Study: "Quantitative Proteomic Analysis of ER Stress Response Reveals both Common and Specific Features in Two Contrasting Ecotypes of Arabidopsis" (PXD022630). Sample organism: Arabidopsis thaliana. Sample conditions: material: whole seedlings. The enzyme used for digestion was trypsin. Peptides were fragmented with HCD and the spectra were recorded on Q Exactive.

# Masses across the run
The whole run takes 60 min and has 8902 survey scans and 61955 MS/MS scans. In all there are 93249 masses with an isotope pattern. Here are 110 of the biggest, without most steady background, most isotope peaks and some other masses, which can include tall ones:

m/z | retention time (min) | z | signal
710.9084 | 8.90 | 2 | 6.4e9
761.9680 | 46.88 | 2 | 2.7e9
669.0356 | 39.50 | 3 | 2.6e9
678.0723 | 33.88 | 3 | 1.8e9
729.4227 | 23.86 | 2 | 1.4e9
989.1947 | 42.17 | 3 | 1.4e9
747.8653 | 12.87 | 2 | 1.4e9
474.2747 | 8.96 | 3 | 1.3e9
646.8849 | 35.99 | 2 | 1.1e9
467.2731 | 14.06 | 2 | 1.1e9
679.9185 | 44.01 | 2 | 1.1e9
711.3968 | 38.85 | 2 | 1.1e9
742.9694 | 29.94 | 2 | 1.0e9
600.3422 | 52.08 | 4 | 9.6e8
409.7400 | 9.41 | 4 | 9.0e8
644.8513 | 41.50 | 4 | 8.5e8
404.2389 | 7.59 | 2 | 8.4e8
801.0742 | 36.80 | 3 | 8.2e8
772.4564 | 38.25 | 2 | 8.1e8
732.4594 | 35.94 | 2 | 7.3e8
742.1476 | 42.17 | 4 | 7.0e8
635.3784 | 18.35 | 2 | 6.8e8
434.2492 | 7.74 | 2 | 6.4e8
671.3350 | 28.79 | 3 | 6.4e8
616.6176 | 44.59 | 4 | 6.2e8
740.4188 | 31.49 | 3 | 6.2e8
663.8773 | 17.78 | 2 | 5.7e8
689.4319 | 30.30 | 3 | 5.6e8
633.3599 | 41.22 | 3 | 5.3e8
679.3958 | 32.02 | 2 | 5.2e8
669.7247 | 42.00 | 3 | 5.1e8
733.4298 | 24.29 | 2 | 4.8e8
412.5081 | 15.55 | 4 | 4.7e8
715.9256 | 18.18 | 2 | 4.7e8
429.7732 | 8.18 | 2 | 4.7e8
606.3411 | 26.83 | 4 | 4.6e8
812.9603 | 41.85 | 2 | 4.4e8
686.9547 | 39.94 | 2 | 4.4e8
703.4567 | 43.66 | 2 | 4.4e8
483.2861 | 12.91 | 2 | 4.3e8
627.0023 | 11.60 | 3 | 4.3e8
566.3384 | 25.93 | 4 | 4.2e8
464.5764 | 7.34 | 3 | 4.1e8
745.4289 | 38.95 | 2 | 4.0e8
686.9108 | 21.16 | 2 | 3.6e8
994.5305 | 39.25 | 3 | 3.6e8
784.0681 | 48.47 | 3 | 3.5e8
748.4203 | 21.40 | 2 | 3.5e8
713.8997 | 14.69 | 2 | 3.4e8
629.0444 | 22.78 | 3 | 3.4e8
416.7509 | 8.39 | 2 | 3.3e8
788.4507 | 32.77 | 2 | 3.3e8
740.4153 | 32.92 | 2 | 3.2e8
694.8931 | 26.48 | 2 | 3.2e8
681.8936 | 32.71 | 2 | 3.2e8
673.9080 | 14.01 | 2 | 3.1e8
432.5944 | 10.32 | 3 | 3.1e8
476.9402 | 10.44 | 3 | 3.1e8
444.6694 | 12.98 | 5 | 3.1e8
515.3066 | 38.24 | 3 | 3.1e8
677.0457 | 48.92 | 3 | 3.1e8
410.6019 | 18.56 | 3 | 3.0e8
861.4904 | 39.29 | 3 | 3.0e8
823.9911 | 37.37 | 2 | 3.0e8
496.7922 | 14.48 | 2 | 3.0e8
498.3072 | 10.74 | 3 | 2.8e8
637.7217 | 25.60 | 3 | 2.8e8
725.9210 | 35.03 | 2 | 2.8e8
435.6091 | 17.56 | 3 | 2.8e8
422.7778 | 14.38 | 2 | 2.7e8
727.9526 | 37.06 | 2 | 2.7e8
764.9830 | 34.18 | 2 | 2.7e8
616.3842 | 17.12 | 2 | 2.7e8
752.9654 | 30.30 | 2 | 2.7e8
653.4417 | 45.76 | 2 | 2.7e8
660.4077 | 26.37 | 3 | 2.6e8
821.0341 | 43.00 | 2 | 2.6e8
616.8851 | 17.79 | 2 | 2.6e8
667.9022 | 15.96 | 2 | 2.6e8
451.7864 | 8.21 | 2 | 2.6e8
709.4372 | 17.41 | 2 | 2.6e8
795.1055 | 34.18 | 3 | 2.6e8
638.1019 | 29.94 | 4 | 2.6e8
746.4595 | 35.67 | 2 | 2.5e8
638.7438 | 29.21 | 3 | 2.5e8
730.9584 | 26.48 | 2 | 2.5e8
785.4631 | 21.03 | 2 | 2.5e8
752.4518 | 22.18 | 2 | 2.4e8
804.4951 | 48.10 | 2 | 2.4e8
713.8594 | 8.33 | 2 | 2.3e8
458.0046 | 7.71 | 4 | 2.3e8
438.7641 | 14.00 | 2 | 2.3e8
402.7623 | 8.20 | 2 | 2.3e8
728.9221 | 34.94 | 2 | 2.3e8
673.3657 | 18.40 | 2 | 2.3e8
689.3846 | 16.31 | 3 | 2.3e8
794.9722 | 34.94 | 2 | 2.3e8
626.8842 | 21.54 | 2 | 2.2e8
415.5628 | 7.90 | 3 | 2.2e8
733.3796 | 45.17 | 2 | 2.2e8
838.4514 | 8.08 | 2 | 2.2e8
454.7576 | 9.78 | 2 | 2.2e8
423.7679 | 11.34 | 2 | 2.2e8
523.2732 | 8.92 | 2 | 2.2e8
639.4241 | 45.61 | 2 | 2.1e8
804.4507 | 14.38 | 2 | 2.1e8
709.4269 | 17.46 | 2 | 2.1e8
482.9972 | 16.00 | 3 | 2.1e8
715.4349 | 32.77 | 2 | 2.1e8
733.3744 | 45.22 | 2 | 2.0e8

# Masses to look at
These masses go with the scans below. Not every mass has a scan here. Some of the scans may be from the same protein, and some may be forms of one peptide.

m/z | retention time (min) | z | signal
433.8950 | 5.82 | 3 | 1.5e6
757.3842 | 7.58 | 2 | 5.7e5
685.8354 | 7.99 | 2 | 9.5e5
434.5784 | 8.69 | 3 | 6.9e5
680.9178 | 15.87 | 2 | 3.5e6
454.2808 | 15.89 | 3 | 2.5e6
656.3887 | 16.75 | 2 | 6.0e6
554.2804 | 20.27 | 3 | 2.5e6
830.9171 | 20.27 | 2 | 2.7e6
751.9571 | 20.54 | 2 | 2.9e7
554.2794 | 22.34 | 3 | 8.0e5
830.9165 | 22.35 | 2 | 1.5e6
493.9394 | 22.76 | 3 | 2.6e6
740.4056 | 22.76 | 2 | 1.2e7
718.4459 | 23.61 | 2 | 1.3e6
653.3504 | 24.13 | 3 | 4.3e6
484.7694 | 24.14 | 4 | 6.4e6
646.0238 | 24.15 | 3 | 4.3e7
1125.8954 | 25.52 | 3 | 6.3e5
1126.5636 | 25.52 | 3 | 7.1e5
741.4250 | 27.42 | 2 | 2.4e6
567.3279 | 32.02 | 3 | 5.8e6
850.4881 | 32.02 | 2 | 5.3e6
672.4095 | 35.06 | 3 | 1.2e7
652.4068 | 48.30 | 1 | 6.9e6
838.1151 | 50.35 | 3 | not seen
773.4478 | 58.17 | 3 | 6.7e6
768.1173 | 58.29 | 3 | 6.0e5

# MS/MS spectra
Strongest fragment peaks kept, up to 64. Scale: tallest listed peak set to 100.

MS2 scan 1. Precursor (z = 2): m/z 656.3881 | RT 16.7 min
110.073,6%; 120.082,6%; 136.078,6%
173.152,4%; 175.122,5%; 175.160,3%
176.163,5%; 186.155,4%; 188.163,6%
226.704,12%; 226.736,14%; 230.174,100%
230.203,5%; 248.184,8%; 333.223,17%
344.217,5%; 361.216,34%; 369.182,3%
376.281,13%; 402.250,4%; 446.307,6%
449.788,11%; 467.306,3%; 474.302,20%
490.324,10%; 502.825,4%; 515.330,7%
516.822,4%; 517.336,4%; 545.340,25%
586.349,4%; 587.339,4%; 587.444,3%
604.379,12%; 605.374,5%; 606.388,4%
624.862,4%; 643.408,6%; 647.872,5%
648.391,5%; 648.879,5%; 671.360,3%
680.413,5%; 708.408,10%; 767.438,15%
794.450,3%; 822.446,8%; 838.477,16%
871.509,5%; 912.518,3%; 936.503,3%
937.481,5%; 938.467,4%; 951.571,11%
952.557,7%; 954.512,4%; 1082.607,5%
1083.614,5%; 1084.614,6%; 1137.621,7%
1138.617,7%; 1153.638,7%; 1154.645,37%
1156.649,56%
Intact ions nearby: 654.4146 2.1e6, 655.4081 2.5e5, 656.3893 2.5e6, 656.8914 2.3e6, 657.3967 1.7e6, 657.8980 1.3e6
Ions assigned: 376.281 -> y(1) +K[TMT6plex], 490.324 -> y(2) +N, 604.379 -> y(3) +N, 767.438 -> y(4) +Y, 838.477 -> y(5) +A, 951.571 -> y(6) +L, 361.216 -> b(1) +[TMT6plex]-M, 474.302 -> b(2) +L, 545.340 -> b(3) +A, 708.408 -> b(4) +Y, 822.446 -> b(5) +N, 936.503 -> b(6) +N, 587.339 -> y(3)-NH3, 333.223 -> a(1), 446.307 -> a(2), 680.413 -> a(4), 794.450 -> a(5), 647.872 -> precursor-NH3^2, 136.078 -> immonium Y, 230.174 -> whole tag, 605.374 -> y(3)+i, 606.388 -> y(3)+2i
Candidates:
* [TMT6plex]-MLAYNNK[TMT6plex]: near certain
From: Proteasome subunit beta type-6 (PBA1, Q8LD27)

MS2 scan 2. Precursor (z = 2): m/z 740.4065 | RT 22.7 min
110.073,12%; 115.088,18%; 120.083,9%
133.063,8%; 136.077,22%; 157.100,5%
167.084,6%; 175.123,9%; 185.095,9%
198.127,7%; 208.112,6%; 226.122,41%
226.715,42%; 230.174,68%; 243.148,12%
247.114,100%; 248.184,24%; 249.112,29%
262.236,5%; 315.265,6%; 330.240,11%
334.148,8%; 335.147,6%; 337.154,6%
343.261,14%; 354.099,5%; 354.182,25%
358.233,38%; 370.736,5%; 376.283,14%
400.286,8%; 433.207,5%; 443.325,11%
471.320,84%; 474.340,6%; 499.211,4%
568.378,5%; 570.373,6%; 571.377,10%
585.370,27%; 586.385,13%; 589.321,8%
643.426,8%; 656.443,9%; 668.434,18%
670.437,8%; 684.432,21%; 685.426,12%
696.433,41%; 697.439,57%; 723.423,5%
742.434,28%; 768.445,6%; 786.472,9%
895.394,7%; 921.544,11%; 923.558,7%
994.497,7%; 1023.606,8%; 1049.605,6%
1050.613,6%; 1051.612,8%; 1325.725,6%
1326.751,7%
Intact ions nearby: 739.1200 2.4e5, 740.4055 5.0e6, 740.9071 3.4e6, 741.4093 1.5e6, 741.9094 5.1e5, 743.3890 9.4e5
Ions assigned: 247.114 -> y(2) +PM, 334.148 -> y(3) +S, 358.233 -> b(2) +[TMT6plex]-GA, 471.320 -> b(3) +L, 568.378 -> b(4) +P, 696.433 -> b(5) +Q, 921.544 -> b(7) +PQ, 1049.605 -> b(8) +Q, 330.240 -> a(2), 443.325 -> a(3), 668.434 -> a(5), 354.182 -> int QPQ, 230.174 -> whole tag, 1050.613 -> b(8)+i
Candidates:
* [TMT6plex]-GALPQPQQPSPM: near certain
From: Polyadenylate-binding protein 8 (PAB8, Q9FXA2)

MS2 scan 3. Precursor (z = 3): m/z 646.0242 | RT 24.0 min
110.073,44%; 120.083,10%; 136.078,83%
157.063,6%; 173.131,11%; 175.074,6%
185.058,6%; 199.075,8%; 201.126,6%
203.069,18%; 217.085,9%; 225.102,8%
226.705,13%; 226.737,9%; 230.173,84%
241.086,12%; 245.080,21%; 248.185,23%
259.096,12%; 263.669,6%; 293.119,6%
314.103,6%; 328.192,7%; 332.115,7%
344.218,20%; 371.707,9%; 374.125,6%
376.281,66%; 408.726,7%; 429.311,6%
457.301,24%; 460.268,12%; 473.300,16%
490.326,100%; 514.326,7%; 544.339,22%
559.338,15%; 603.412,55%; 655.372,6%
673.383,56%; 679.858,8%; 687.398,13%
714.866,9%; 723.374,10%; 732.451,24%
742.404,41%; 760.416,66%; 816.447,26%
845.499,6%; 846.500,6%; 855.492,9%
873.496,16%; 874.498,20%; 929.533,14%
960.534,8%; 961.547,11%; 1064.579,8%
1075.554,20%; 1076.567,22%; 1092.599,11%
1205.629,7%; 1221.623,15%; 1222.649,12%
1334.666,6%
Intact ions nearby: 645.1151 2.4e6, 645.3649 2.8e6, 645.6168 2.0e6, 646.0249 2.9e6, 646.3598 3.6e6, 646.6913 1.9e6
Ions assigned: 376.281 -> y(1) +K[TMT6plex], 490.326 -> y(2) +N, 603.412 -> y(3) +L, 732.451 -> y(4) +E, 344.218 -> b(1) +[TMT6plex]-N, 457.301 -> b(2) +L, 544.339 -> b(3) +S, 673.383 -> b(4) +E, 760.416 -> b(5) +S, 873.496 -> b(6) +L, 960.534 -> b(7) +S, 1075.554 -> b(8) +D, 473.300 -> y(2)-NH3, 655.372 -> b(4)-H2O, 742.404 -> b(5)-H2O, 855.492 -> b(6)-H2O, 429.311 -> a(2), 845.499 -> a(6), 173.131 -> int LS-CO, 175.074 -> int SD-CO, 185.058 -> int SD-H2O, 199.075 -> int SE-H2O, 201.126 -> int LS, 203.069 -> int SD, 217.085 -> int SE, 241.086 -> int EE-H2O, 245.080 -> int DE, 259.096 -> int EE, 314.103 -> int SDE-H2O, 332.115 -> int SDE, 374.125 -> int DEE, 230.173 -> whole tag, 846.500 -> a(6)+i, 1076.567 -> b(8)+i
Candidates:
* [TMT6plex]-NLSESLSDEELNK[TMT6plex]: near certain
From: Polyadenylate-binding protein 8 (PAB8, Q9FXA2)

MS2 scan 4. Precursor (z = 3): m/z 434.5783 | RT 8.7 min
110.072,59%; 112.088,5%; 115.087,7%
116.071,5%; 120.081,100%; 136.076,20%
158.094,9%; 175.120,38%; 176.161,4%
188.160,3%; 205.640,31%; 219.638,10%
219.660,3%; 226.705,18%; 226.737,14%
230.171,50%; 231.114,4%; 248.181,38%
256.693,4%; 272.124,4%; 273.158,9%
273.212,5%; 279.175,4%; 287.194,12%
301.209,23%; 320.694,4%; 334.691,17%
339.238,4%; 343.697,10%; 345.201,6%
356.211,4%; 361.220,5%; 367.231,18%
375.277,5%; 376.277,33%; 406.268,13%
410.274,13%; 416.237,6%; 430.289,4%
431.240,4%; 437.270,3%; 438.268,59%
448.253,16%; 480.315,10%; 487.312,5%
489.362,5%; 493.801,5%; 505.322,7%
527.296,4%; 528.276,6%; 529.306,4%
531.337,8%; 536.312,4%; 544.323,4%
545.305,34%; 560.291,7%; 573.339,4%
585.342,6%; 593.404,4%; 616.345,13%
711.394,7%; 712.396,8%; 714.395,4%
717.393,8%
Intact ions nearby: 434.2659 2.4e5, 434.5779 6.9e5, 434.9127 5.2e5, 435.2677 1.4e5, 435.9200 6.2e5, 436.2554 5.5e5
Ions assigned: 175.120 -> y(1) +R, 361.220 -> y(3) +SV, 448.253 -> y(4) +S, 545.305 -> y(5) +P, 273.158 -> y(5)^2, 616.345 -> y(6) +A, 717.393 -> y(7) +T, 301.209 -> b(1) +[TMT6plex]-A, 438.268 -> b(2) +H, 219.638 -> b(2)^2, 585.342 -> b(3) +F, 343.697 -> b(4)^2 +T, 158.094 -> y(1)-NH3, 527.296 -> y(5)-H2O, 528.276 -> y(5)-NH3, 334.691 -> b(4)-H2O^2, 273.212 -> a(1), 410.274 -> a(2), 272.124 -> int PSS, 110.072 -> immonium H, 112.088 -> immonium R-NH3, 120.081 -> immonium F, 230.171 -> whole tag
Candidates:
* [TMT6plex]-AHFTAPSSVR: very likely
From: Large ribosomal subunit protein uL24y (RPL26B, Q9FJX2)

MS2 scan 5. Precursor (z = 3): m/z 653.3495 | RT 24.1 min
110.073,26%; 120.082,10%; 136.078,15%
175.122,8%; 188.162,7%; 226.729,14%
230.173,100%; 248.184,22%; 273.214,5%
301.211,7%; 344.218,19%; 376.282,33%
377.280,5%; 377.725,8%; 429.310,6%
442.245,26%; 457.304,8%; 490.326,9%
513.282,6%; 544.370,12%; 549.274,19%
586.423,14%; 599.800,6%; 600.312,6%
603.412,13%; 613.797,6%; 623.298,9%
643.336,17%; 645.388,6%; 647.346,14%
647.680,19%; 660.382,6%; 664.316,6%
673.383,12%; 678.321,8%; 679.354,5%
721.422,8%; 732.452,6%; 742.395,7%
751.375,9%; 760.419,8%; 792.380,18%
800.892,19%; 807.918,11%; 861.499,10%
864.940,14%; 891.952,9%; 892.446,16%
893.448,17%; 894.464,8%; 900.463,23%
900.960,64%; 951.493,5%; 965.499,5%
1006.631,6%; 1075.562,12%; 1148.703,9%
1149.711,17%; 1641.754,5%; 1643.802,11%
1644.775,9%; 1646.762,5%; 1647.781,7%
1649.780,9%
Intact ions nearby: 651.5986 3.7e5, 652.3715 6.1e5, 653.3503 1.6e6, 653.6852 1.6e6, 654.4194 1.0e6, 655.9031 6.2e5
Relative to scan 3, this peptide measures about 21.98 Da heavier. The peaks in common include that scan's b(2), b(4), b(5), b(8), y(1), y(2), y(3) and y(4).
Ions assigned: 376.282 -> y(1) +K[TMT6plex], 490.326 -> y(2) +N, 603.412 -> y(3) +L, 732.452 -> y(4) +E, 442.245 -> y(5)^2 +E[Cation:Na], 643.336 -> y(9)^2, 751.375 -> y(11)^2 +SE, 807.918 -> y(12)^2 +L, 344.218 -> b(1) +[TMT6plex]-N, 457.304 -> b(2) +L, 673.383 -> b(4) +SE, 760.419 -> b(5) +S, 1075.562 -> b(8) +LSD, 429.310 -> a(2), 645.388 -> a(4), 647.346 -> precursor-H2O^3, 647.680 -> precursor-NH3^3, 230.173 -> whole tag, 377.280 -> y(1)+i
Candidates:
* [TMT6plex]-NLSESLSDEELNK[TMT6plex], carrying a sodium ion in place of a proton (+21.982 Da) at an undetermined site: very likely
From: Polyadenylate-binding protein 8 (PAB8, Q9FXA2)

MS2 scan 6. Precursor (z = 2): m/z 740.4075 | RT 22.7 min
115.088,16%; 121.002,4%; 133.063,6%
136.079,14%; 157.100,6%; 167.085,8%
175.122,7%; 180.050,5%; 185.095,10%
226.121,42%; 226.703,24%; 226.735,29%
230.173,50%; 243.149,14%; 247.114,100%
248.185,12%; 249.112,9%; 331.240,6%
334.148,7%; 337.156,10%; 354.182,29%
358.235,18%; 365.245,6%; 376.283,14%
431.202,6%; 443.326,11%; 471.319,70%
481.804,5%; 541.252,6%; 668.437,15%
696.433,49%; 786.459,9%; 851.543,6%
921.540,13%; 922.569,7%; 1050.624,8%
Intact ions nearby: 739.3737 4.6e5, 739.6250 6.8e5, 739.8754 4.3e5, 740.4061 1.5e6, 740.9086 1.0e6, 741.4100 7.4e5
Same precursor as scan 2 and at about the same time. Shared peaks include that scan's b(2), b(3), b(5), b(7), y(2) and y(3).
Ions assigned: 247.114 -> y(2) +PM, 334.148 -> y(3) +S, 431.202 -> y(4) +P, 358.235 -> b(2) +[TMT6plex]-GA, 471.319 -> b(3) +L, 696.433 -> b(5) +PQ, 921.540 -> b(7) +PQ, 541.252 -> y(5)-H2O, 443.326 -> a(3), 668.437 -> a(5), 157.100 -> int PS-CO, 167.085 -> int PS-H2O, 185.095 -> int PS, 226.121 -> int PQ, 354.182 -> int QPQ, 230.173 -> whole tag
Candidates:
* [TMT6plex]-GALPQPQQPSPM: near certain
From: Polyadenylate-binding protein 8 (PAB8, Q9FXA2)

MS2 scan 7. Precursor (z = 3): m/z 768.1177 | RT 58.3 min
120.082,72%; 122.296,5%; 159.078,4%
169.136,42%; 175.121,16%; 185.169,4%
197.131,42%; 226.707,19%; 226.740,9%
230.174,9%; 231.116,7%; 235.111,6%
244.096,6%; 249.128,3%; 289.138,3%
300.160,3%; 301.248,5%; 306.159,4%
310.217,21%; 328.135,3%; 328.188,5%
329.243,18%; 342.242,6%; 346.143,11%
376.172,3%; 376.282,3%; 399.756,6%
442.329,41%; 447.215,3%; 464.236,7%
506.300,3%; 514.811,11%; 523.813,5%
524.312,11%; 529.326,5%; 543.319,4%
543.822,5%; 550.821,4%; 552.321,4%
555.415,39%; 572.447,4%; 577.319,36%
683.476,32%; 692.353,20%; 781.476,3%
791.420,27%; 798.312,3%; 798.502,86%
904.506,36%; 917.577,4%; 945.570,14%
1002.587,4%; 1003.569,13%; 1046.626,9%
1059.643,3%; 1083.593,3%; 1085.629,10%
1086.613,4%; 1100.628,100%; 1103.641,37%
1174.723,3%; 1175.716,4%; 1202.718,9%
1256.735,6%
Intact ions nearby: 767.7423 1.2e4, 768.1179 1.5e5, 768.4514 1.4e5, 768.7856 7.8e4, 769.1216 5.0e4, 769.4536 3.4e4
Ions assigned: 175.121 -> y(1) +R, 306.159 -> y(2) +M, 464.236 -> y(4) +AS, 577.319 -> y(5) +L, 692.353 -> y(6) +D, 791.420 -> y(7) +V, 904.506 -> y(8) +L, 1003.569 -> y(9) +V, 1100.628 -> y(10) +P, 550.821 -> y(10)^2, 1256.735 -> y(12) +GV, 329.243 -> b(1) +[TMT6plex]-V, 442.329 -> b(2) +I, 555.415 -> b(3) +L, 683.476 -> b(4) +Q, 798.502 -> b(5) +D, 945.570 -> b(6) +F, 1046.626 -> b(7) +T, 1103.641 -> b(8) +G, 1202.718 -> b(9) +V, 289.138 -> y(2)-NH3, 376.172 -> y(3)-NH3, 447.215 -> y(4)-NH3, 1083.593 -> y(10)-NH3, 781.476 -> b(5)-NH3, 1085.629 -> b(8)-H2O, 1086.613 -> b(8)-NH3, 301.248 -> a(1), 917.577 -> a(6), 1174.723 -> a(9), 159.078 -> int TG, 169.136 -> int VP-CO, 197.131 -> int VP, 231.116 -> int FT-H2O, 244.096 -> int QD, 249.128 -> int FT, 300.160 -> int DLA, 310.217 -> int PVL, 328.188 -> int LVD, 524.312 -> int PVLVD, 120.082 -> immonium F, 230.174 -> whole tag, 1175.716 -> a(9)+i
Candidates:
* [TMT6plex]-VILQDFTGVPVLVDLASMR: near certain
From: Aconitate hydratase 2, mitochondrial (ACO2, Q94A28)

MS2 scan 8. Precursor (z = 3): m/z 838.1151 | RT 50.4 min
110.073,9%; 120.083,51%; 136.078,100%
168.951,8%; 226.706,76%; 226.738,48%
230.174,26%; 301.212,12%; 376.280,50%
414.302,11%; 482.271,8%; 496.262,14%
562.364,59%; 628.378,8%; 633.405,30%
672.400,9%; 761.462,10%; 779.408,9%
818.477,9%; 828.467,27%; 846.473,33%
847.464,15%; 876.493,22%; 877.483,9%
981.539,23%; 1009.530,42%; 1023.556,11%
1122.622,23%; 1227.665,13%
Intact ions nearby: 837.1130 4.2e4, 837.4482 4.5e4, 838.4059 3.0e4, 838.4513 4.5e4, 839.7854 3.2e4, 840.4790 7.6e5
Ions assigned: 376.280 -> y(1) +K[TMT6plex], 562.364 -> y(2) +W, 633.405 -> y(3) +A, 761.462 -> y(4) +Q, 876.493 -> y(5) +D, 1023.556 -> y(6) +F, 1227.665 -> y(8) +GF, 301.212 -> b(1) +[TMT6plex]-A, 414.302 -> b(2) +I, 672.400 -> b(6), 846.473 -> b(8) +SS, 1009.530 -> b(9) +Y, 1122.622 -> b(10) +L, 828.467 -> b(8)-H2O, 818.477 -> a(8), 981.539 -> a(9), 120.083 -> immonium F, 136.078 -> immonium Y, 230.174 -> whole tag, 847.464 -> b(8)+i, 877.483 -> y(5)+i
Candidates:
* [TMT6plex]-AIGGSGSSYLYGFFDQAWK[TMT6plex]: near certain
From: Proteasome subunit beta type-6 (PBA1, Q8LD27)

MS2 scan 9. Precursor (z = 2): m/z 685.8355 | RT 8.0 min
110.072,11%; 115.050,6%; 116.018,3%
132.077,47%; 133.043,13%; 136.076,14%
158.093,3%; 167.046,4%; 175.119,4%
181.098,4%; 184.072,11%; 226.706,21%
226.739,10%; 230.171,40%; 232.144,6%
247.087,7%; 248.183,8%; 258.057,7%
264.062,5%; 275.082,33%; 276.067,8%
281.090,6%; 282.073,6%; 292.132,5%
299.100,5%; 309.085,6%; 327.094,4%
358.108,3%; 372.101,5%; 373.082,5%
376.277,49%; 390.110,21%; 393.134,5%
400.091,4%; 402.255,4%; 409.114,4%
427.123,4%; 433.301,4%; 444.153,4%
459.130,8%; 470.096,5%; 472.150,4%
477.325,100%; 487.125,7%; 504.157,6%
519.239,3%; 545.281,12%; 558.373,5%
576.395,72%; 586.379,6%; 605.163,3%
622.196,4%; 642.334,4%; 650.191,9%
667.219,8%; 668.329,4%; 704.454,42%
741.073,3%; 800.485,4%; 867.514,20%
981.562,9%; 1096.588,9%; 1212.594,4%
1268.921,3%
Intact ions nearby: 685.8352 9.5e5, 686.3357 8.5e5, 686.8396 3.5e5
Ions assigned: 376.277 -> y(1) +K[TMT6plex], 477.325 -> y(2) +T, 576.395 -> y(3) +V, 704.454 -> y(4) +Q, 867.514 -> y(5) +Y, 981.562 -> y(6) +N, 1096.588 -> y(7) +D, 275.082 -> b(2) +NC[Carbamidomethyl], 390.110 -> b(3) +D, 504.157 -> b(4) +N, 667.219 -> b(5) +Y, 258.057 -> b(2)-NH3, 372.101 -> b(3)-H2O, 373.082 -> b(3)-NH3, 487.125 -> b(4)-NH3, 650.191 -> b(5)-NH3, 247.087 -> a(2), 276.067 -> int C[Carbamidomethyl]D, 292.132 -> int YQ, 133.043 -> immonium C(cam), 136.076 -> immonium Y, 230.171 -> whole tag
Candidates:
* NC[Carbamidomethyl]DNYQVTK[TMT6plex]: very likely
From: Aconitate hydratase 2, mitochondrial (ACO2, Q94A28)

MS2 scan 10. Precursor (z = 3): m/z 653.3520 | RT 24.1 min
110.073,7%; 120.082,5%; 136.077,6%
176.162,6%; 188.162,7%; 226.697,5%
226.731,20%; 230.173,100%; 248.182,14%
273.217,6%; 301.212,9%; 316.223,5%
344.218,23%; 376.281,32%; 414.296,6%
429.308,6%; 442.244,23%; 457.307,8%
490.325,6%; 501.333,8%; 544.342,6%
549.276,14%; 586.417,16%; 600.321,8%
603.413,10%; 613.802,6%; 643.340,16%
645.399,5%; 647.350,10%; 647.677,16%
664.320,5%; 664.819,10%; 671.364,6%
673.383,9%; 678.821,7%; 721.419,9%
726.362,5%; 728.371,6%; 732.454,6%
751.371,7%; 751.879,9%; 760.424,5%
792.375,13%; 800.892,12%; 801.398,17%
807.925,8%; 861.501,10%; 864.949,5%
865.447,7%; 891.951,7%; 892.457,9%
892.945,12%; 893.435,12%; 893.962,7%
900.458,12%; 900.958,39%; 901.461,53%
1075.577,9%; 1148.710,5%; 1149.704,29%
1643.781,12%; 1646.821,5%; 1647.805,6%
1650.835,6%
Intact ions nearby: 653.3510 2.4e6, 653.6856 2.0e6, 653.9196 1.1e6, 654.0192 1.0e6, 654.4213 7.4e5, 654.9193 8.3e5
Same precursor as scan 5 and at about the same time. Recurring here: scan 5's y(1), y(2), y(3), y(4), y(5)^2, y(9)^2, y(11)^2 and y(12)^2.
Ions assigned: 376.281 -> y(1) +K[TMT6plex], 490.325 -> y(2) +N, 603.413 -> y(3) +L, 732.454 -> y(4) +E, 442.244 -> y(5)^2 +E[Cation:Na], 643.340 -> y(9)^2, 751.371 -> y(11)^2 +SE, 807.925 -> y(12)^2 +L, 344.218 -> b(1) +[TMT6plex]-N, 457.307 -> b(2) +L, 544.342 -> b(3) +S, 673.383 -> b(4) +E, 760.424 -> b(5) +S, 1075.577 -> b(8) +LSD, 865.447 -> y(5)-H2O, 316.223 -> a(1), 429.308 -> a(2), 647.350 -> precursor-H2O^3, 647.677 -> precursor-NH3^3, 230.173 -> whole tag, 751.879 -> y(11)^2+i
Candidates:
* [TMT6plex]-NLSESLSDEELNK[TMT6plex], carrying a sodium ion in place of a proton (+21.982 Da) at an undetermined site: very likely
From: Polyadenylate-binding protein 8 (PAB8, Q9FXA2)

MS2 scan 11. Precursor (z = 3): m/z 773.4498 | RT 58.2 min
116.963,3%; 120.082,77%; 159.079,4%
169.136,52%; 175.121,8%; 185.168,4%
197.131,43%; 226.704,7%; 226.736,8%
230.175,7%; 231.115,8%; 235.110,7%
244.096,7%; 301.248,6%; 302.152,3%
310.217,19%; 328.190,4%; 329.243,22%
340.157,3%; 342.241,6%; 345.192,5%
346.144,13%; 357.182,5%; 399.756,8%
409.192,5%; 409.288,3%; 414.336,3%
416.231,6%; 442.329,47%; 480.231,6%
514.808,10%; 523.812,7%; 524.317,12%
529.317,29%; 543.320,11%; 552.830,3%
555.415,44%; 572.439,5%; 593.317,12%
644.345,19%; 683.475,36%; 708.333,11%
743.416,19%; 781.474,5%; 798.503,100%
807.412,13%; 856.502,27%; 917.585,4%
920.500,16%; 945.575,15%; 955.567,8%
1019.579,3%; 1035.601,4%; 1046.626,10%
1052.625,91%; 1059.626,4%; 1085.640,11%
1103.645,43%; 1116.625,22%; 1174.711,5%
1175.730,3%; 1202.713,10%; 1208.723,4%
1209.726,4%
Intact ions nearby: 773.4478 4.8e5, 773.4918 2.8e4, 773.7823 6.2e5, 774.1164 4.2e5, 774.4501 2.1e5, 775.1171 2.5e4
Compared with scan 7, the neutral mass is about 16.00 Da heavier. The peaks in common include scan 7's b(3), b(4), b(5), b(6), b(7), b(8), b(9) and y(1). Moved by the same mass: scan 7's y(4) to 480.231, y(5) to 593.317, y(7) to 807.412, y(8) to 920.500, y(9) to 1019.579.
Ions assigned: 175.121 -> y(1) +R, 409.192 -> y(3) +SM[Oxidation], 480.231 -> y(4) +A, 593.317 -> y(5) +L, 807.412 -> y(7) +VD, 920.500 -> y(8) +L, 1019.579 -> y(9) +V, 1116.625 -> y(10) +P, 329.243 -> b(1) +[TMT6plex]-V, 442.329 -> b(2) +I, 555.415 -> b(3) +L, 683.475 -> b(4) +Q, 798.503 -> b(5) +D, 945.575 -> b(6) +F, 1046.626 -> b(7) +T, 1103.645 -> b(8) +G, 1202.713 -> b(9) +V, 345.192 -> y(3)-CH4SO, 416.231 -> y(4)-CH4SO, 529.317 -> y(5)-CH4SO, 644.345 -> y(6)-CH4SO, 743.416 -> y(7)-CH4SO, 856.502 -> y(8)-CH4SO, 955.567 -> y(9)-CH4SO, 1052.625 -> y(10)-CH4SO, 1208.723 -> y(12)-CH4SO, 781.474 -> b(5)-NH3, 1085.640 -> b(8)-H2O, 301.248 -> a(1), 414.336 -> a(2), 917.585 -> a(6), 1174.711 -> a(9), 159.079 -> int TG, 169.136 -> int VP-CO, 197.131 -> int VP, 244.096 -> int QD, 310.217 -> int PVL, 328.190 -> int LVD, 357.182 -> int LQD, 409.288 -> int VPVL, 524.317 -> int PVLVD, 120.082 -> immonium F, 230.175 -> whole tag, 1175.730 -> a(9)+i, 1209.726 -> y(12)-CH4SO+i
Candidates:
* [TMT6plex]-VILQDFTGVPVLVDLASM[Oxidation]R: near certain
From: Aconitate hydratase 2, mitochondrial (ACO2, Q94A28)

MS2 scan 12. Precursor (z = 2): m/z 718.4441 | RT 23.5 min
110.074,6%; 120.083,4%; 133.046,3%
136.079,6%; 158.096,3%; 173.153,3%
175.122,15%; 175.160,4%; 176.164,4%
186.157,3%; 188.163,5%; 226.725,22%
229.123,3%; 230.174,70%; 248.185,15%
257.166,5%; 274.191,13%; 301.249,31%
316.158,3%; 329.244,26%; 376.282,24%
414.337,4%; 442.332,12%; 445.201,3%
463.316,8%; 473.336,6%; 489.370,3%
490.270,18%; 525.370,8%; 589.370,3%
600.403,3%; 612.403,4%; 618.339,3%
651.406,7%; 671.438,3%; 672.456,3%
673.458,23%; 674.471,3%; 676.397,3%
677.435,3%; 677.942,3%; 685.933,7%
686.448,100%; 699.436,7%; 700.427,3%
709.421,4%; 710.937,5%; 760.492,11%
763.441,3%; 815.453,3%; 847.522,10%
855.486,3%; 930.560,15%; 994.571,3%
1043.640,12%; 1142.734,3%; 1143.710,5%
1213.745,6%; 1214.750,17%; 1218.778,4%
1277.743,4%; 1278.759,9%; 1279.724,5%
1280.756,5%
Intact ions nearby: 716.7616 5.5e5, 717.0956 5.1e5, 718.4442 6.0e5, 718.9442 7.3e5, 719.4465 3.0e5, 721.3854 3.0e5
Ions assigned: 376.282 -> y(1) +K[TMT6plex], 463.316 -> y(2) +S, 673.458 -> y(4) +PL, 760.492 -> y(5) +S, 847.522 -> y(6) +S, 994.571 -> y(7) +M[Oxidation], 329.244 -> b(1) +[TMT6plex]-V, 442.332 -> b(2) +L, 589.370 -> b(3) +M[Oxidation], 676.397 -> b(4) +S, 763.441 -> b(5) +S, 930.560 -> y(7)-CH4SO, 1043.640 -> y(8)-CH4SO, 525.370 -> b(3)-CH4SO, 612.403 -> b(4)-CH4SO, 699.436 -> b(5)-CH4SO, 301.249 -> a(1), 414.337 -> a(2), 686.448 -> precursor-CH4SO^2, 230.174 -> whole tag, 674.471 -> y(4)+i
Candidates:
* [TMT6plex]-VLM[Oxidation]SSPLSK[TMT6plex]: near certain
From: Large ribosomal subunit protein uL24y (RPL26B, Q9FJX2)

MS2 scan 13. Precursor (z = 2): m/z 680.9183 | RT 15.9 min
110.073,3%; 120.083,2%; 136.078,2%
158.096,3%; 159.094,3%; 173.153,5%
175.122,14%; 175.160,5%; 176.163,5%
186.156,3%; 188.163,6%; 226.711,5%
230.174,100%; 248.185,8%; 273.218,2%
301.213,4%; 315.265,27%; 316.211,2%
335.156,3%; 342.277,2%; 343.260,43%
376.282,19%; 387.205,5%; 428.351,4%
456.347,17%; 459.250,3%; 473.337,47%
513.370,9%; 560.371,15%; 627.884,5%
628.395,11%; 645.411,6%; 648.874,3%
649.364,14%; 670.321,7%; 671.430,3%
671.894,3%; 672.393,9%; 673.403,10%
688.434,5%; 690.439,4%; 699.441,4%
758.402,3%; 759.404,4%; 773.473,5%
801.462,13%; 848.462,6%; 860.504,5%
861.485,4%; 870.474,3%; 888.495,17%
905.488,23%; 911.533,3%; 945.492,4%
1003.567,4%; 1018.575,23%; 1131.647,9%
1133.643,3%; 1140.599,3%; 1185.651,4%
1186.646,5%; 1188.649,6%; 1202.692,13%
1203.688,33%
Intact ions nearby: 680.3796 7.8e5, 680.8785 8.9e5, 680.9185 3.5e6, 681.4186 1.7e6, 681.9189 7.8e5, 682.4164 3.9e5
Ions assigned: 376.282 -> y(1) +K[TMT6plex], 473.337 -> y(2) +P, 560.371 -> y(3) +S, 688.434 -> y(4) +Q, 848.462 -> y(5) +C[Carbamidomethyl], 905.488 -> y(6) +G, 1018.575 -> y(7) +I, 343.260 -> b(1) +[TMT6plex]-I, 456.347 -> b(2) +I, 513.370 -> b(3) +G, 673.403 -> b(4) +C[Carbamidomethyl], 801.462 -> b(5) +Q, 888.495 -> b(6) +S, 315.265 -> a(1), 428.351 -> a(2), 645.411 -> a(4), 773.473 -> a(5), 860.504 -> a(6), 230.174 -> whole tag
Candidates:
* [TMT6plex]-IIGC[Carbamidomethyl]QSPK[TMT6plex]: near certain
From: Peptidase A1 domain-containing protein (AXX17_At3g46910, A0A178VK55)

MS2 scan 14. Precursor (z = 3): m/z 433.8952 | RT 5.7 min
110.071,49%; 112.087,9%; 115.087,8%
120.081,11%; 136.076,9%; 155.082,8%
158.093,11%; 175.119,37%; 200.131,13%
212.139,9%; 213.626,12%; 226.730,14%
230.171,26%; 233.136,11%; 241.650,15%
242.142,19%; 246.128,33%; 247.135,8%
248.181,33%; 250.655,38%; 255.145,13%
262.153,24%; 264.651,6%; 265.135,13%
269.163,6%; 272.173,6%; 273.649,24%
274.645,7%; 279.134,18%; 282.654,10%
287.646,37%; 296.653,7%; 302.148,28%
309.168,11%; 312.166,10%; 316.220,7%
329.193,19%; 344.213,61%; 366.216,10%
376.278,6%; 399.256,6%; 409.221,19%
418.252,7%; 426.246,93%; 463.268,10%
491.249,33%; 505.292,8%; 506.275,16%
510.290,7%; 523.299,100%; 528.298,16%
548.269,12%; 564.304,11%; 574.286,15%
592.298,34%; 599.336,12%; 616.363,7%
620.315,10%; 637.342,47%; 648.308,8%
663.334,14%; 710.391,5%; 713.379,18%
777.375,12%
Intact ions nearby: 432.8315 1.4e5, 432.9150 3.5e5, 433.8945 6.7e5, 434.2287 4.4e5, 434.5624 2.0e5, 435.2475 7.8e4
Ions assigned: 175.119 -> y(1) +R, 272.173 -> y(2) +P, 329.193 -> y(3) +G, 426.246 -> y(4) +P, 213.626 -> y(4)^2, 523.299 -> y(5) +P, 262.153 -> y(5)^2, 637.342 -> y(6) +N, 344.213 -> b(1) +[TMT6plex]-N, 491.249 -> b(2) +M[Oxidation], 592.298 -> b(3) +T, 663.334 -> b(4) +A, 777.375 -> b(5) +N, 158.093 -> y(1)-NH3, 255.145 -> y(2)-NH3, 312.166 -> y(3)-NH3, 409.221 -> y(4)-NH3, 506.275 -> y(5)-NH3, 620.315 -> y(6)-NH3, 528.298 -> b(3)-CH4SO, 574.286 -> b(3)-H2O, 599.336 -> b(4)-CH4SO, 713.379 -> b(5)-CH4SO, 316.220 -> a(1), 564.304 -> a(3), 155.082 -> int PG, 112.087 -> immonium R-NH3, 230.171 -> whole tag
Candidates:
* [TMT6plex]-NM[Oxidation]TANPPGPR: very likely
From: Aconitate hydratase 2, mitochondrial (ACO2, Q94A28)

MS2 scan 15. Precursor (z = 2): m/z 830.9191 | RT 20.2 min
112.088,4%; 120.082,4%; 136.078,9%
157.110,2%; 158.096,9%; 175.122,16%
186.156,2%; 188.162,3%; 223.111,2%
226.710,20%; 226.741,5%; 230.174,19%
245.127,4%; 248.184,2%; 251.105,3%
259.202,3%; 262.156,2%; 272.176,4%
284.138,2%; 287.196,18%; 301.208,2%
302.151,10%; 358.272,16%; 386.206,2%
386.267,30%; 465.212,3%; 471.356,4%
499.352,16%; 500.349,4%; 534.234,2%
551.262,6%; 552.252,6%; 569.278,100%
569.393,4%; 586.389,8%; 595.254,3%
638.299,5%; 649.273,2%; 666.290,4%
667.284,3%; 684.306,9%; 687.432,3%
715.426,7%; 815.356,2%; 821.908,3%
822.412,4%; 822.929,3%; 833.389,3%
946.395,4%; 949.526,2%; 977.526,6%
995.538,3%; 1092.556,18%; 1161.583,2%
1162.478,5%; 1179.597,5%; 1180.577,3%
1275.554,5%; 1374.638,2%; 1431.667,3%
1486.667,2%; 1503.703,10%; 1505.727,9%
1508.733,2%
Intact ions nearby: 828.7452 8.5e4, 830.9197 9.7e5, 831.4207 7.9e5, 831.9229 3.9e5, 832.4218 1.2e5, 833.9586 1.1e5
Ions assigned: 175.122 -> y(1) +R, 262.156 -> y(2) +S, 569.278 -> y(5) +SYG, 684.306 -> y(6) +N[Deamidated], 946.395 -> y(8) +DF, 1162.478 -> y(10) +SE, 1275.554 -> y(11) +I, 638.299 -> y(11)^2, 1374.638 -> y(12) +V, 287.196 -> b(1) +[TMT6plex]-G, 386.267 -> b(2) +V, 499.352 -> b(3) +I, 586.389 -> b(4) +S, 715.426 -> b(5) +E, 977.526 -> b(7) +DF, 1092.556 -> b(8) +N[Deamidated], 1179.597 -> b(9) +S, 157.110 -> y(1)-H2O, 158.096 -> y(1)-NH3, 245.127 -> y(2)-NH3, 302.151 -> y(3)-NH3, 465.212 -> y(4)-NH3, 551.262 -> y(5)-H2O, 552.252 -> y(5)-NH3, 666.290 -> y(6)-H2O, 667.284 -> y(6)-NH3, 1161.583 -> b(9)-H2O, 259.202 -> a(1), 358.272 -> a(2), 471.356 -> a(3), 687.432 -> a(5), 949.526 -> a(7), 821.908 -> precursor-H2O^2, 822.412 -> precursor-NH3^2, 223.111 -> int SY-CO, 251.105 -> int SY, 112.088 -> immonium R-NH3, 120.082 -> immonium F, 136.078 -> immonium Y, 230.174 -> whole tag, 500.349 -> b(3)+i
Candidates:
* [TMT6plex]-GVISEDFN[Deamidated]SYGSR: near certain
From: Aconitate hydratase 2, mitochondrial (ACO2, Q94A28)

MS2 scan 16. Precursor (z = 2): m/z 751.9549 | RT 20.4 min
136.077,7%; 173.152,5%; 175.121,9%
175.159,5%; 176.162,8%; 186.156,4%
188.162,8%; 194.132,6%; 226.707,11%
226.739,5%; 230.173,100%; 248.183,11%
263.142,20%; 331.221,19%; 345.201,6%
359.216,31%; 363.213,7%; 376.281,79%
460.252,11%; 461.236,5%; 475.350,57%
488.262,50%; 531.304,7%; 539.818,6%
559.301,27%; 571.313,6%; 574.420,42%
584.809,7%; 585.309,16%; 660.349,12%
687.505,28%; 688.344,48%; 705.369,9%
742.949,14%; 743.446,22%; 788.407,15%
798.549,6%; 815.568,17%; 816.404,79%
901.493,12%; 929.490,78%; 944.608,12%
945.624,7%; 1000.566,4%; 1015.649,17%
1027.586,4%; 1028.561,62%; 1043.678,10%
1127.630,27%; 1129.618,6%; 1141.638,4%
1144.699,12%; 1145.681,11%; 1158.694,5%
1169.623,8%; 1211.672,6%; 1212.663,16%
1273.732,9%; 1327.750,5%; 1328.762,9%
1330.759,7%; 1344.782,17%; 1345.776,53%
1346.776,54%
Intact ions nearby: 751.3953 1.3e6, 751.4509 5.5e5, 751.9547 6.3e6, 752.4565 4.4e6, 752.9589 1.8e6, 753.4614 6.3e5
Ions assigned: 376.281 -> y(1) +K[TMT6plex], 475.350 -> y(2) +V, 574.420 -> y(3) +V, 687.505 -> y(4) +L, 815.568 -> y(5) +Q, 944.608 -> y(6) +E, 1015.649 -> y(7) +A, 1144.699 -> y(8) +E, 359.216 -> b(1) +[TMT6plex]-E, 488.262 -> b(2) +E, 559.301 -> b(3) +A, 688.344 -> b(4) +E, 816.404 -> b(5) +Q, 929.490 -> b(6) +L, 1028.561 -> b(7) +V, 1127.630 -> b(8) +V, 331.221 -> a(1), 531.304 -> a(3), 660.349 -> a(4), 788.407 -> a(5), 901.493 -> a(6), 1000.566 -> a(7), 742.949 -> precursor-H2O^2, 743.446 -> precursor-NH3^2, 230.173 -> whole tag, 945.624 -> y(6)+i
Candidates:
* [TMT6plex]-EEAEQLVVK[TMT6plex]: near certain
From: Proteasome subunit beta type-6 (PBA1, Q8LD27)

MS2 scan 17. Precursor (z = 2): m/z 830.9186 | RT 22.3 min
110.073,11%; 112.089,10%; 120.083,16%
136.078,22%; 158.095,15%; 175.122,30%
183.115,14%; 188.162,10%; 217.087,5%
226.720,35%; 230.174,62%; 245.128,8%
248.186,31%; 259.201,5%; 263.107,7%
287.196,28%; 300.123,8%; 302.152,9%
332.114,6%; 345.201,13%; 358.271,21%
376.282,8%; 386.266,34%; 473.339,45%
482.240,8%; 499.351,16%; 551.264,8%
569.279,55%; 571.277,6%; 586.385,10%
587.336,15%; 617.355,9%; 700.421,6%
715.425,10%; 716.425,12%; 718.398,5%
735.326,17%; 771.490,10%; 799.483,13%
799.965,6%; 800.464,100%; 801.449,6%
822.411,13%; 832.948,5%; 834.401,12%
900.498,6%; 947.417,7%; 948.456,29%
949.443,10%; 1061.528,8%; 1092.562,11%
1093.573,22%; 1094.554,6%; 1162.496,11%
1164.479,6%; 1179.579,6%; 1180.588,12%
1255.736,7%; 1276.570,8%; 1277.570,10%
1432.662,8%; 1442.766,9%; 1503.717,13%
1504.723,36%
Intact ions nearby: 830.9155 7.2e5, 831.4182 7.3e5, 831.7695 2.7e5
Same precursor as scan 15, but 2 min later. Recurring here: scan 15's b(3), b(4), b(5), b(8), b(9), y(1), y(5) and y(10).
Ions assigned: 175.122 -> y(1) +R, 482.240 -> y(4) +YGS, 569.279 -> y(5) +S, 1162.496 -> y(10), 287.196 -> b(1) +[TMT6plex]-G, 386.266 -> b(2) +V, 499.351 -> b(3) +I, 586.385 -> b(4) +S, 715.425 -> b(5) +E, 1092.562 -> b(8) +DFN[Deamidated], 1179.579 -> b(9) +S, 158.095 -> y(1)-NH3, 245.128 -> y(2)-NH3, 302.152 -> y(3)-NH3, 551.264 -> y(5)-H2O, 259.201 -> a(1), 358.271 -> a(2), 822.411 -> precursor-NH3^2, 332.114 -> int SED, 112.089 -> immonium R-NH3, 120.083 -> immonium F, 136.078 -> immonium Y, 230.174 -> whole tag
Candidates:
* [TMT6plex]-GVISEDFN[Deamidated]SYGSR: near certain
From: Aconitate hydratase 2, mitochondrial (ACO2, Q94A28)

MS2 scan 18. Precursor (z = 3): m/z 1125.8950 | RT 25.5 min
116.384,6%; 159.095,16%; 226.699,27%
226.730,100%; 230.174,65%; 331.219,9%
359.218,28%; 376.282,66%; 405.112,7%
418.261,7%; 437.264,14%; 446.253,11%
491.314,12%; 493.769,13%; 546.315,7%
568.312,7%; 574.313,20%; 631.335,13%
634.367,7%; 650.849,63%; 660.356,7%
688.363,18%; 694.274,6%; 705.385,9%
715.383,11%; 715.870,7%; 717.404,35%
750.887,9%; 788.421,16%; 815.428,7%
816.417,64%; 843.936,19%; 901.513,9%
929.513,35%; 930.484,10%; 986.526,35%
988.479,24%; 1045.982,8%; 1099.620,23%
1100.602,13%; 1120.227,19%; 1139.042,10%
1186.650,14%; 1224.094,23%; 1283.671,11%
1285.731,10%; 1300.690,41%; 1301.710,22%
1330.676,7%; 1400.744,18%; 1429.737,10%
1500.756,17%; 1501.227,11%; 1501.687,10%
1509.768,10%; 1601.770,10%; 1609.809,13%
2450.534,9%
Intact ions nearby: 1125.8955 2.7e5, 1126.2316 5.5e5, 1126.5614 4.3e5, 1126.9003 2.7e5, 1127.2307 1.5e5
Ions assigned: 376.282 -> y(1) +K[TMT6plex], 491.314 -> y(2) +D, 717.404 -> y(4) +PE, 437.264 -> y(5)^2 +R, 1300.690 -> y(9), 650.849 -> y(9)^2, 1429.737 -> y(10) +E, 715.383 -> y(10)^2, 1500.756 -> y(11) +A, 750.887 -> y(11)^2, 843.936 -> y(12)^2 +W, 988.479 -> y(14)^2 +C[Carbamidomethyl]E, 1045.982 -> y(15)^2 +D, 1139.042 -> y(17)^2 +SV, 1224.094 -> y(19)^2 +GL, 359.218 -> b(1) +[TMT6plex]-E, 446.253 -> b(2) +S, 574.313 -> b(3) +Q, 631.335 -> b(4) +G, 688.363 -> b(5) +G, 816.417 -> b(6) +Q, 929.513 -> b(7) +I, 986.526 -> b(8) +G, 1099.620 -> b(9) +L, 1186.650 -> b(10) +S, 1285.731 -> b(11) +V, 1400.744 -> b(12) +D, 1283.671 -> y(9)-NH3, 331.219 -> a(1), 418.261 -> a(2), 546.315 -> a(3), 660.356 -> a(5), 788.421 -> a(6), 901.513 -> a(7), 1120.227 -> precursor-NH3^3, 405.112 -> int DC[Carbamidomethyl]E, 159.095 -> immonium W, 230.174 -> whole tag, 1301.710 -> y(9)+i
Candidates:
* [TMT6plex]-ESQGGQIGLSVDC[Carbamidomethyl]EWAEPNSERPEDK[TMT6plex]: near certain
From: Beta-glucosidase (AXX17_At5g33790, A0A178UQ98)

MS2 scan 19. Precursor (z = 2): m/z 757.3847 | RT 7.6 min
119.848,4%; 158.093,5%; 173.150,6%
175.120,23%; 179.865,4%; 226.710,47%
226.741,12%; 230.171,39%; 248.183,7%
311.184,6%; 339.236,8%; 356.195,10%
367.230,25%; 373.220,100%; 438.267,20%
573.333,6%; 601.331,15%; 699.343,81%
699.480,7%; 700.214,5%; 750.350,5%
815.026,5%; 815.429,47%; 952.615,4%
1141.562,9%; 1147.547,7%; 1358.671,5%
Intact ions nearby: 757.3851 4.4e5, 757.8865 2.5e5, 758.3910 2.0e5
Ions assigned: 175.120 -> y(1) +R, 373.220 -> y(3) +PT, 699.343 -> y(6) +PND, 1147.547 -> y(10), 367.230 -> b(1) +[TMT6plex]-H, 438.267 -> b(2) +A, 601.331 -> b(3) +Y, 815.429 -> b(5) +VD, 158.093 -> y(1)-NH3, 356.195 -> y(3)-NH3, 339.236 -> a(1), 573.333 -> a(3), 230.171 -> whole tag
Candidates:
* [TMT6plex]-HAYVDPNDPTR: very likely
From: Classical AGP protein (At5g11680, Q9LYG2)

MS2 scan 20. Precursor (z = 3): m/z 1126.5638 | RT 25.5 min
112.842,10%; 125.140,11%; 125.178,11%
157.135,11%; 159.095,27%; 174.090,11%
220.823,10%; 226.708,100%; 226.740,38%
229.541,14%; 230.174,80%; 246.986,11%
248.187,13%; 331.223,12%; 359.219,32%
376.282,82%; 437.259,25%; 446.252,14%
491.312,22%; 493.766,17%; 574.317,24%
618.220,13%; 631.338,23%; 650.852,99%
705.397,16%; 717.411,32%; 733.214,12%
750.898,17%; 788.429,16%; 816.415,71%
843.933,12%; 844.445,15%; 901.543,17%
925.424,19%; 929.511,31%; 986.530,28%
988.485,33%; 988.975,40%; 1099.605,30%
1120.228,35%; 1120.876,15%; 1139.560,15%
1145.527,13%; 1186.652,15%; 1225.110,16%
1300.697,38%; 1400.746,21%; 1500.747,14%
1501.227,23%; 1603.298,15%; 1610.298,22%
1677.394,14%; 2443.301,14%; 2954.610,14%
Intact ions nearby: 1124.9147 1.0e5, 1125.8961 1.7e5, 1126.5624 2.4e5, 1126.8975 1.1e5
Ions assigned: 376.282 -> y(1) +K[TMT6plex], 491.312 -> y(2) +D, 717.411 -> y(4) +PE, 437.259 -> y(5)^2 +R, 1300.697 -> y(9), 650.852 -> y(9)^2, 750.898 -> y(11)^2 +AE, 843.933 -> y(12)^2 +W, 988.485 -> y(14)^2 +C[Carbamidomethyl]E, 359.219 -> b(1) +[TMT6plex]-E, 446.252 -> b(2) +S, 574.317 -> b(3) +Q, 631.338 -> b(4) +G, 816.415 -> b(6) +GQ, 929.511 -> b(7) +I, 986.530 -> b(8) +G, 1099.605 -> b(9) +L, 1186.652 -> b(10) +S, 1400.746 -> b(12) +VD, 331.223 -> a(1), 788.429 -> a(6), 1120.228 -> precursor-NH3^3, 159.095 -> immonium W, 230.174 -> whole tag, 844.445 -> y(12)^2+i, 988.975 -> y(14)^2+i
Candidates:
* [TMT6plex]-ESQGGQIGLSVDC[Carbamidomethyl]EWAEPNSERPEDK[TMT6plex] at M+2: near certain
From: Beta-glucosidase (AXX17_At5g33790, A0A178UQ98)

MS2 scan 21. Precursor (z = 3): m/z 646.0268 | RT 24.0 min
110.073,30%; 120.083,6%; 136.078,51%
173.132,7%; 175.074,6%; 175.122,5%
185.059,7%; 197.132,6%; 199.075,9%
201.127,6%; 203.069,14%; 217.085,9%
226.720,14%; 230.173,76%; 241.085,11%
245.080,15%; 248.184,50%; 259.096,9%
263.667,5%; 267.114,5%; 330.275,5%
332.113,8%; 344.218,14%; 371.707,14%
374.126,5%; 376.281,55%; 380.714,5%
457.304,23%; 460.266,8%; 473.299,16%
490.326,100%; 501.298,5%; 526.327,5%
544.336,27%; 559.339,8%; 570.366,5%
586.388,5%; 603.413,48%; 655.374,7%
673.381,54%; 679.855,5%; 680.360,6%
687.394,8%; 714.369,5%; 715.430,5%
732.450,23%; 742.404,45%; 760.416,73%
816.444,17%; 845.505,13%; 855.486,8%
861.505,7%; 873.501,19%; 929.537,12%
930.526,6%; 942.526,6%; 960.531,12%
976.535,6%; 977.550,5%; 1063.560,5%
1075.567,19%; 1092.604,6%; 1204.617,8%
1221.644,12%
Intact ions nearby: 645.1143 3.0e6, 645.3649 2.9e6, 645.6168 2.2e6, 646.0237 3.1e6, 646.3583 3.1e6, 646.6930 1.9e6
Same precursor as scan 3 and at about the same time. The peaks in common include that scan's b(5), b(6), b(7), b(8), y(1), y(2), y(3) and y(4).
Ions assigned: 376.281 -> y(1) +K[TMT6plex], 490.326 -> y(2) +N, 603.413 -> y(3) +L, 732.450 -> y(4) +E, 861.505 -> y(5) +E, 976.535 -> y(6) +D, 1063.560 -> y(7) +S, 344.218 -> b(1) +[TMT6plex]-N, 457.304 -> b(2) +L, 544.336 -> b(3) +S, 673.381 -> b(4) +E, 760.416 -> b(5) +S, 873.501 -> b(6) +L, 960.531 -> b(7) +S, 1075.567 -> b(8) +D, 1204.617 -> b(9) +E, 473.299 -> y(2)-NH3, 586.388 -> y(3)-NH3, 715.430 -> y(4)-NH3, 526.327 -> b(3)-H2O, 655.374 -> b(4)-H2O, 742.404 -> b(5)-H2O, 855.486 -> b(6)-H2O, 942.526 -> b(7)-H2O, 845.505 -> a(6), 173.132 -> int LS-CO, 175.074 -> int SD-CO, 185.059 -> int SD-H2O, 199.075 -> int SE-H2O, 201.127 -> int LS, 203.069 -> int SD, 217.085 -> int SE, 241.085 -> int EE-H2O, 245.080 -> int DE, 259.096 -> int EE, 332.113 -> int SDE, 374.126 -> int DEE, 230.173 -> whole tag, 977.550 -> y(6)+i
Candidates:
* [TMT6plex]-NLSESLSDEELNK[TMT6plex]: near certain
From: Polyadenylate-binding protein 8 (PAB8, Q9FXA2)

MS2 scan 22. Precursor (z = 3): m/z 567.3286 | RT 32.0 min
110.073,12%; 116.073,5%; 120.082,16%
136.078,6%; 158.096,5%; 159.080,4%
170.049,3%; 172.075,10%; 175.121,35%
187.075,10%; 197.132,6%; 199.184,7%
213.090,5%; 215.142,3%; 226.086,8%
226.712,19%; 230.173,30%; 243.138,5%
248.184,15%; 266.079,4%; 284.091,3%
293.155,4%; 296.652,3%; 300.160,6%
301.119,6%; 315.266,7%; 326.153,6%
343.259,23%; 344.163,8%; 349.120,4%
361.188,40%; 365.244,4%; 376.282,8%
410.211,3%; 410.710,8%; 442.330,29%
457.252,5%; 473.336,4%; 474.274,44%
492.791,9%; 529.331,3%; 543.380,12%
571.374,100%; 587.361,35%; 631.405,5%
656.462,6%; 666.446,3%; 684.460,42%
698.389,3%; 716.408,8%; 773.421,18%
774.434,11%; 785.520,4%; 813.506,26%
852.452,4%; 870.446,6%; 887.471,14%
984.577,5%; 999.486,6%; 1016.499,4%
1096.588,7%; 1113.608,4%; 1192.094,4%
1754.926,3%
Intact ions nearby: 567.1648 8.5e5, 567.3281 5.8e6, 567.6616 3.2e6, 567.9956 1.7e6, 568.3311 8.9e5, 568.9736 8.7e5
Ions assigned: 175.121 -> y(1) +R, 361.188 -> y(3) +GE, 474.274 -> y(4) +I, 587.361 -> y(5) +L, 716.408 -> y(6) +E, 773.421 -> y(7) +G, 887.471 -> y(8) +N, 343.259 -> b(1) +[TMT6plex]-I, 442.330 -> b(2) +V, 571.374 -> b(3) +E, 684.460 -> b(4) +L, 813.506 -> b(5) +E, 984.577 -> b(7) +NG, 1113.608 -> b(8) +E, 158.096 -> y(1)-NH3, 344.163 -> y(3)-NH3, 457.252 -> y(4)-NH3, 698.389 -> y(6)-H2O, 870.446 -> y(8)-NH3, 999.486 -> y(9)-NH3, 666.446 -> b(4)-H2O, 1096.588 -> b(8)-NH3, 315.266 -> a(1), 543.380 -> a(3), 656.462 -> a(4), 785.520 -> a(5), 159.080 -> int GE-CO, 172.075 -> int NG, 187.075 -> int GE, 215.142 -> int EL-CO, 243.138 -> int EL, 300.160 -> int GEL, 301.119 -> int ENG, 230.173 -> whole tag, 774.434 -> y(7)+i
Candidates:
* [TMT6plex]-IVELENGELIGER: near certain
From: Beta-glucosidase (AXX17_At5g33790, A0A178UQ98)

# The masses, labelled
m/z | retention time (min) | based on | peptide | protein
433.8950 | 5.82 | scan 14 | [TMT6plex]-NM[Oxidation]TANPPGPR | ACO2
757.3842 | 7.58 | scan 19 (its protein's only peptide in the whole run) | [TMT6plex]-HAYVDPNDPTR | Classical AGP protein (Q9LYG2) (rests on one peptide)
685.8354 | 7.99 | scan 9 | NC[Carbamidomethyl]DNYQVTK[TMT6plex] | ACO2
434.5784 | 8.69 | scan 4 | [TMT6plex]-AHFTAPSSVR | RPL26B
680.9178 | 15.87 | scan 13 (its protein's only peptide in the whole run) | [TMT6plex]-IIGC[Carbamidomethyl]QSPK[TMT6plex] | Peptidase A1 domain-containing protein (A0A178VK55) (rests on one peptide)
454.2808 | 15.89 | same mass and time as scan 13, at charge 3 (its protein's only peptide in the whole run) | [TMT6plex]-IIGC[Carbamidomethyl]QSPK[TMT6plex] | Peptidase A1 domain-containing protein (A0A178VK55) (rests on one peptide)
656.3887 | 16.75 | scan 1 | [TMT6plex]-MLAYNNK[TMT6plex] | PBA1
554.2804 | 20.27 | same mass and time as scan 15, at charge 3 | [TMT6plex]-GVISEDFN[Deamidated]SYGSR | ACO2
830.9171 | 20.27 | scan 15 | [TMT6plex]-GVISEDFN[Deamidated]SYGSR | ACO2
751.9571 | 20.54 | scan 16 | [TMT6plex]-EEAEQLVVK[TMT6plex] | PBA1
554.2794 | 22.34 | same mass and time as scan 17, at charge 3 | [TMT6plex]-GVISEDFN[Deamidated]SYGSR | ACO2
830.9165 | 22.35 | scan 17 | [TMT6plex]-GVISEDFN[Deamidated]SYGSR | ACO2
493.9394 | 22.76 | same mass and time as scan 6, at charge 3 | [TMT6plex]-GALPQPQQPSPM | PAB8
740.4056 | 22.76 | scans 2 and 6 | [TMT6plex]-GALPQPQQPSPM | PAB8
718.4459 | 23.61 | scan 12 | [TMT6plex]-VLM[Oxidation]SSPLSK[TMT6plex] | RPL26B
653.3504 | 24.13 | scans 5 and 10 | [TMT6plex]-NLSESLSDEELNK[TMT6plex], carrying a sodium ion in place of a proton (+21.982 Da) at an undetermined site | PAB8
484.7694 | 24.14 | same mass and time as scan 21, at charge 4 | [TMT6plex]-NLSESLSDEELNK[TMT6plex] | PAB8
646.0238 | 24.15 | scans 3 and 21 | [TMT6plex]-NLSESLSDEELNK[TMT6plex] | PAB8
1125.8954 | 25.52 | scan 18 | [TMT6plex]-ESQGGQIGLSVDC[Carbamidomethyl]EWAEPNSERPEDK[TMT6plex] | Beta-glucosidase (A0A178UQ98)
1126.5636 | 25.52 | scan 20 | [TMT6plex]-ESQGGQIGLSVDC[Carbamidomethyl]EWAEPNSERPEDK[TMT6plex] at M+2 | Beta-glucosidase (A0A178UQ98)
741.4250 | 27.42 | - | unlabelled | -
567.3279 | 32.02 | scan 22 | [TMT6plex]-IVELENGELIGER | Beta-glucosidase (A0A178UQ98)
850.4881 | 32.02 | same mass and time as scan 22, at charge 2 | [TMT6plex]-IVELENGELIGER | Beta-glucosidase (A0A178UQ98)
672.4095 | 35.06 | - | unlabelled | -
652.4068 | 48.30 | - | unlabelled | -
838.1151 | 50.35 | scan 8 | [TMT6plex]-AIGGSGSSYLYGFFDQAWK[TMT6plex] | PBA1
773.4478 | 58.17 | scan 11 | [TMT6plex]-VILQDFTGVPVLVDLASM[Oxidation]R | ACO2
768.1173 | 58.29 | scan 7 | [TMT6plex]-VILQDFTGVPVLVDLASMR | ACO2

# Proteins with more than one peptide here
- Scans 1, 8 and 16: 3 peptides of Proteasome subunit beta type-6 (PBA1, Q8LD27). These scans cover residues 97-103, 138-156 and 162-170 of its 233 residues.
- Scans 2, 3, 5, 6, 10 and 21: 2 peptides of Polyadenylate-binding protein 8 (PAB8, Q9FXA2). These scans cover residues 230-242 and 508-519 of its 671 residues.
- Scans 4 and 12: 2 peptides of Large ribosomal subunit protein uL24y (RPL26B, Q9FJX2). These scans cover residues 17-26 and 28-36 of its 146 residues.
- Scans 7, 9, 11, 14, 15 and 17: 4 peptides of Aconitate hydratase 2, mitochondrial (ACO2, Q94A28). These scans cover residues 150-158, 184-202, 752-761 and 801-813 of its 995 residues.
- Scans 18, 20 and 22: 2 peptides of Beta-glucosidase (AXX17_At5g33790, A0A178UQ98). These scans cover residues 233-258 and 343-355 of its 490 residues.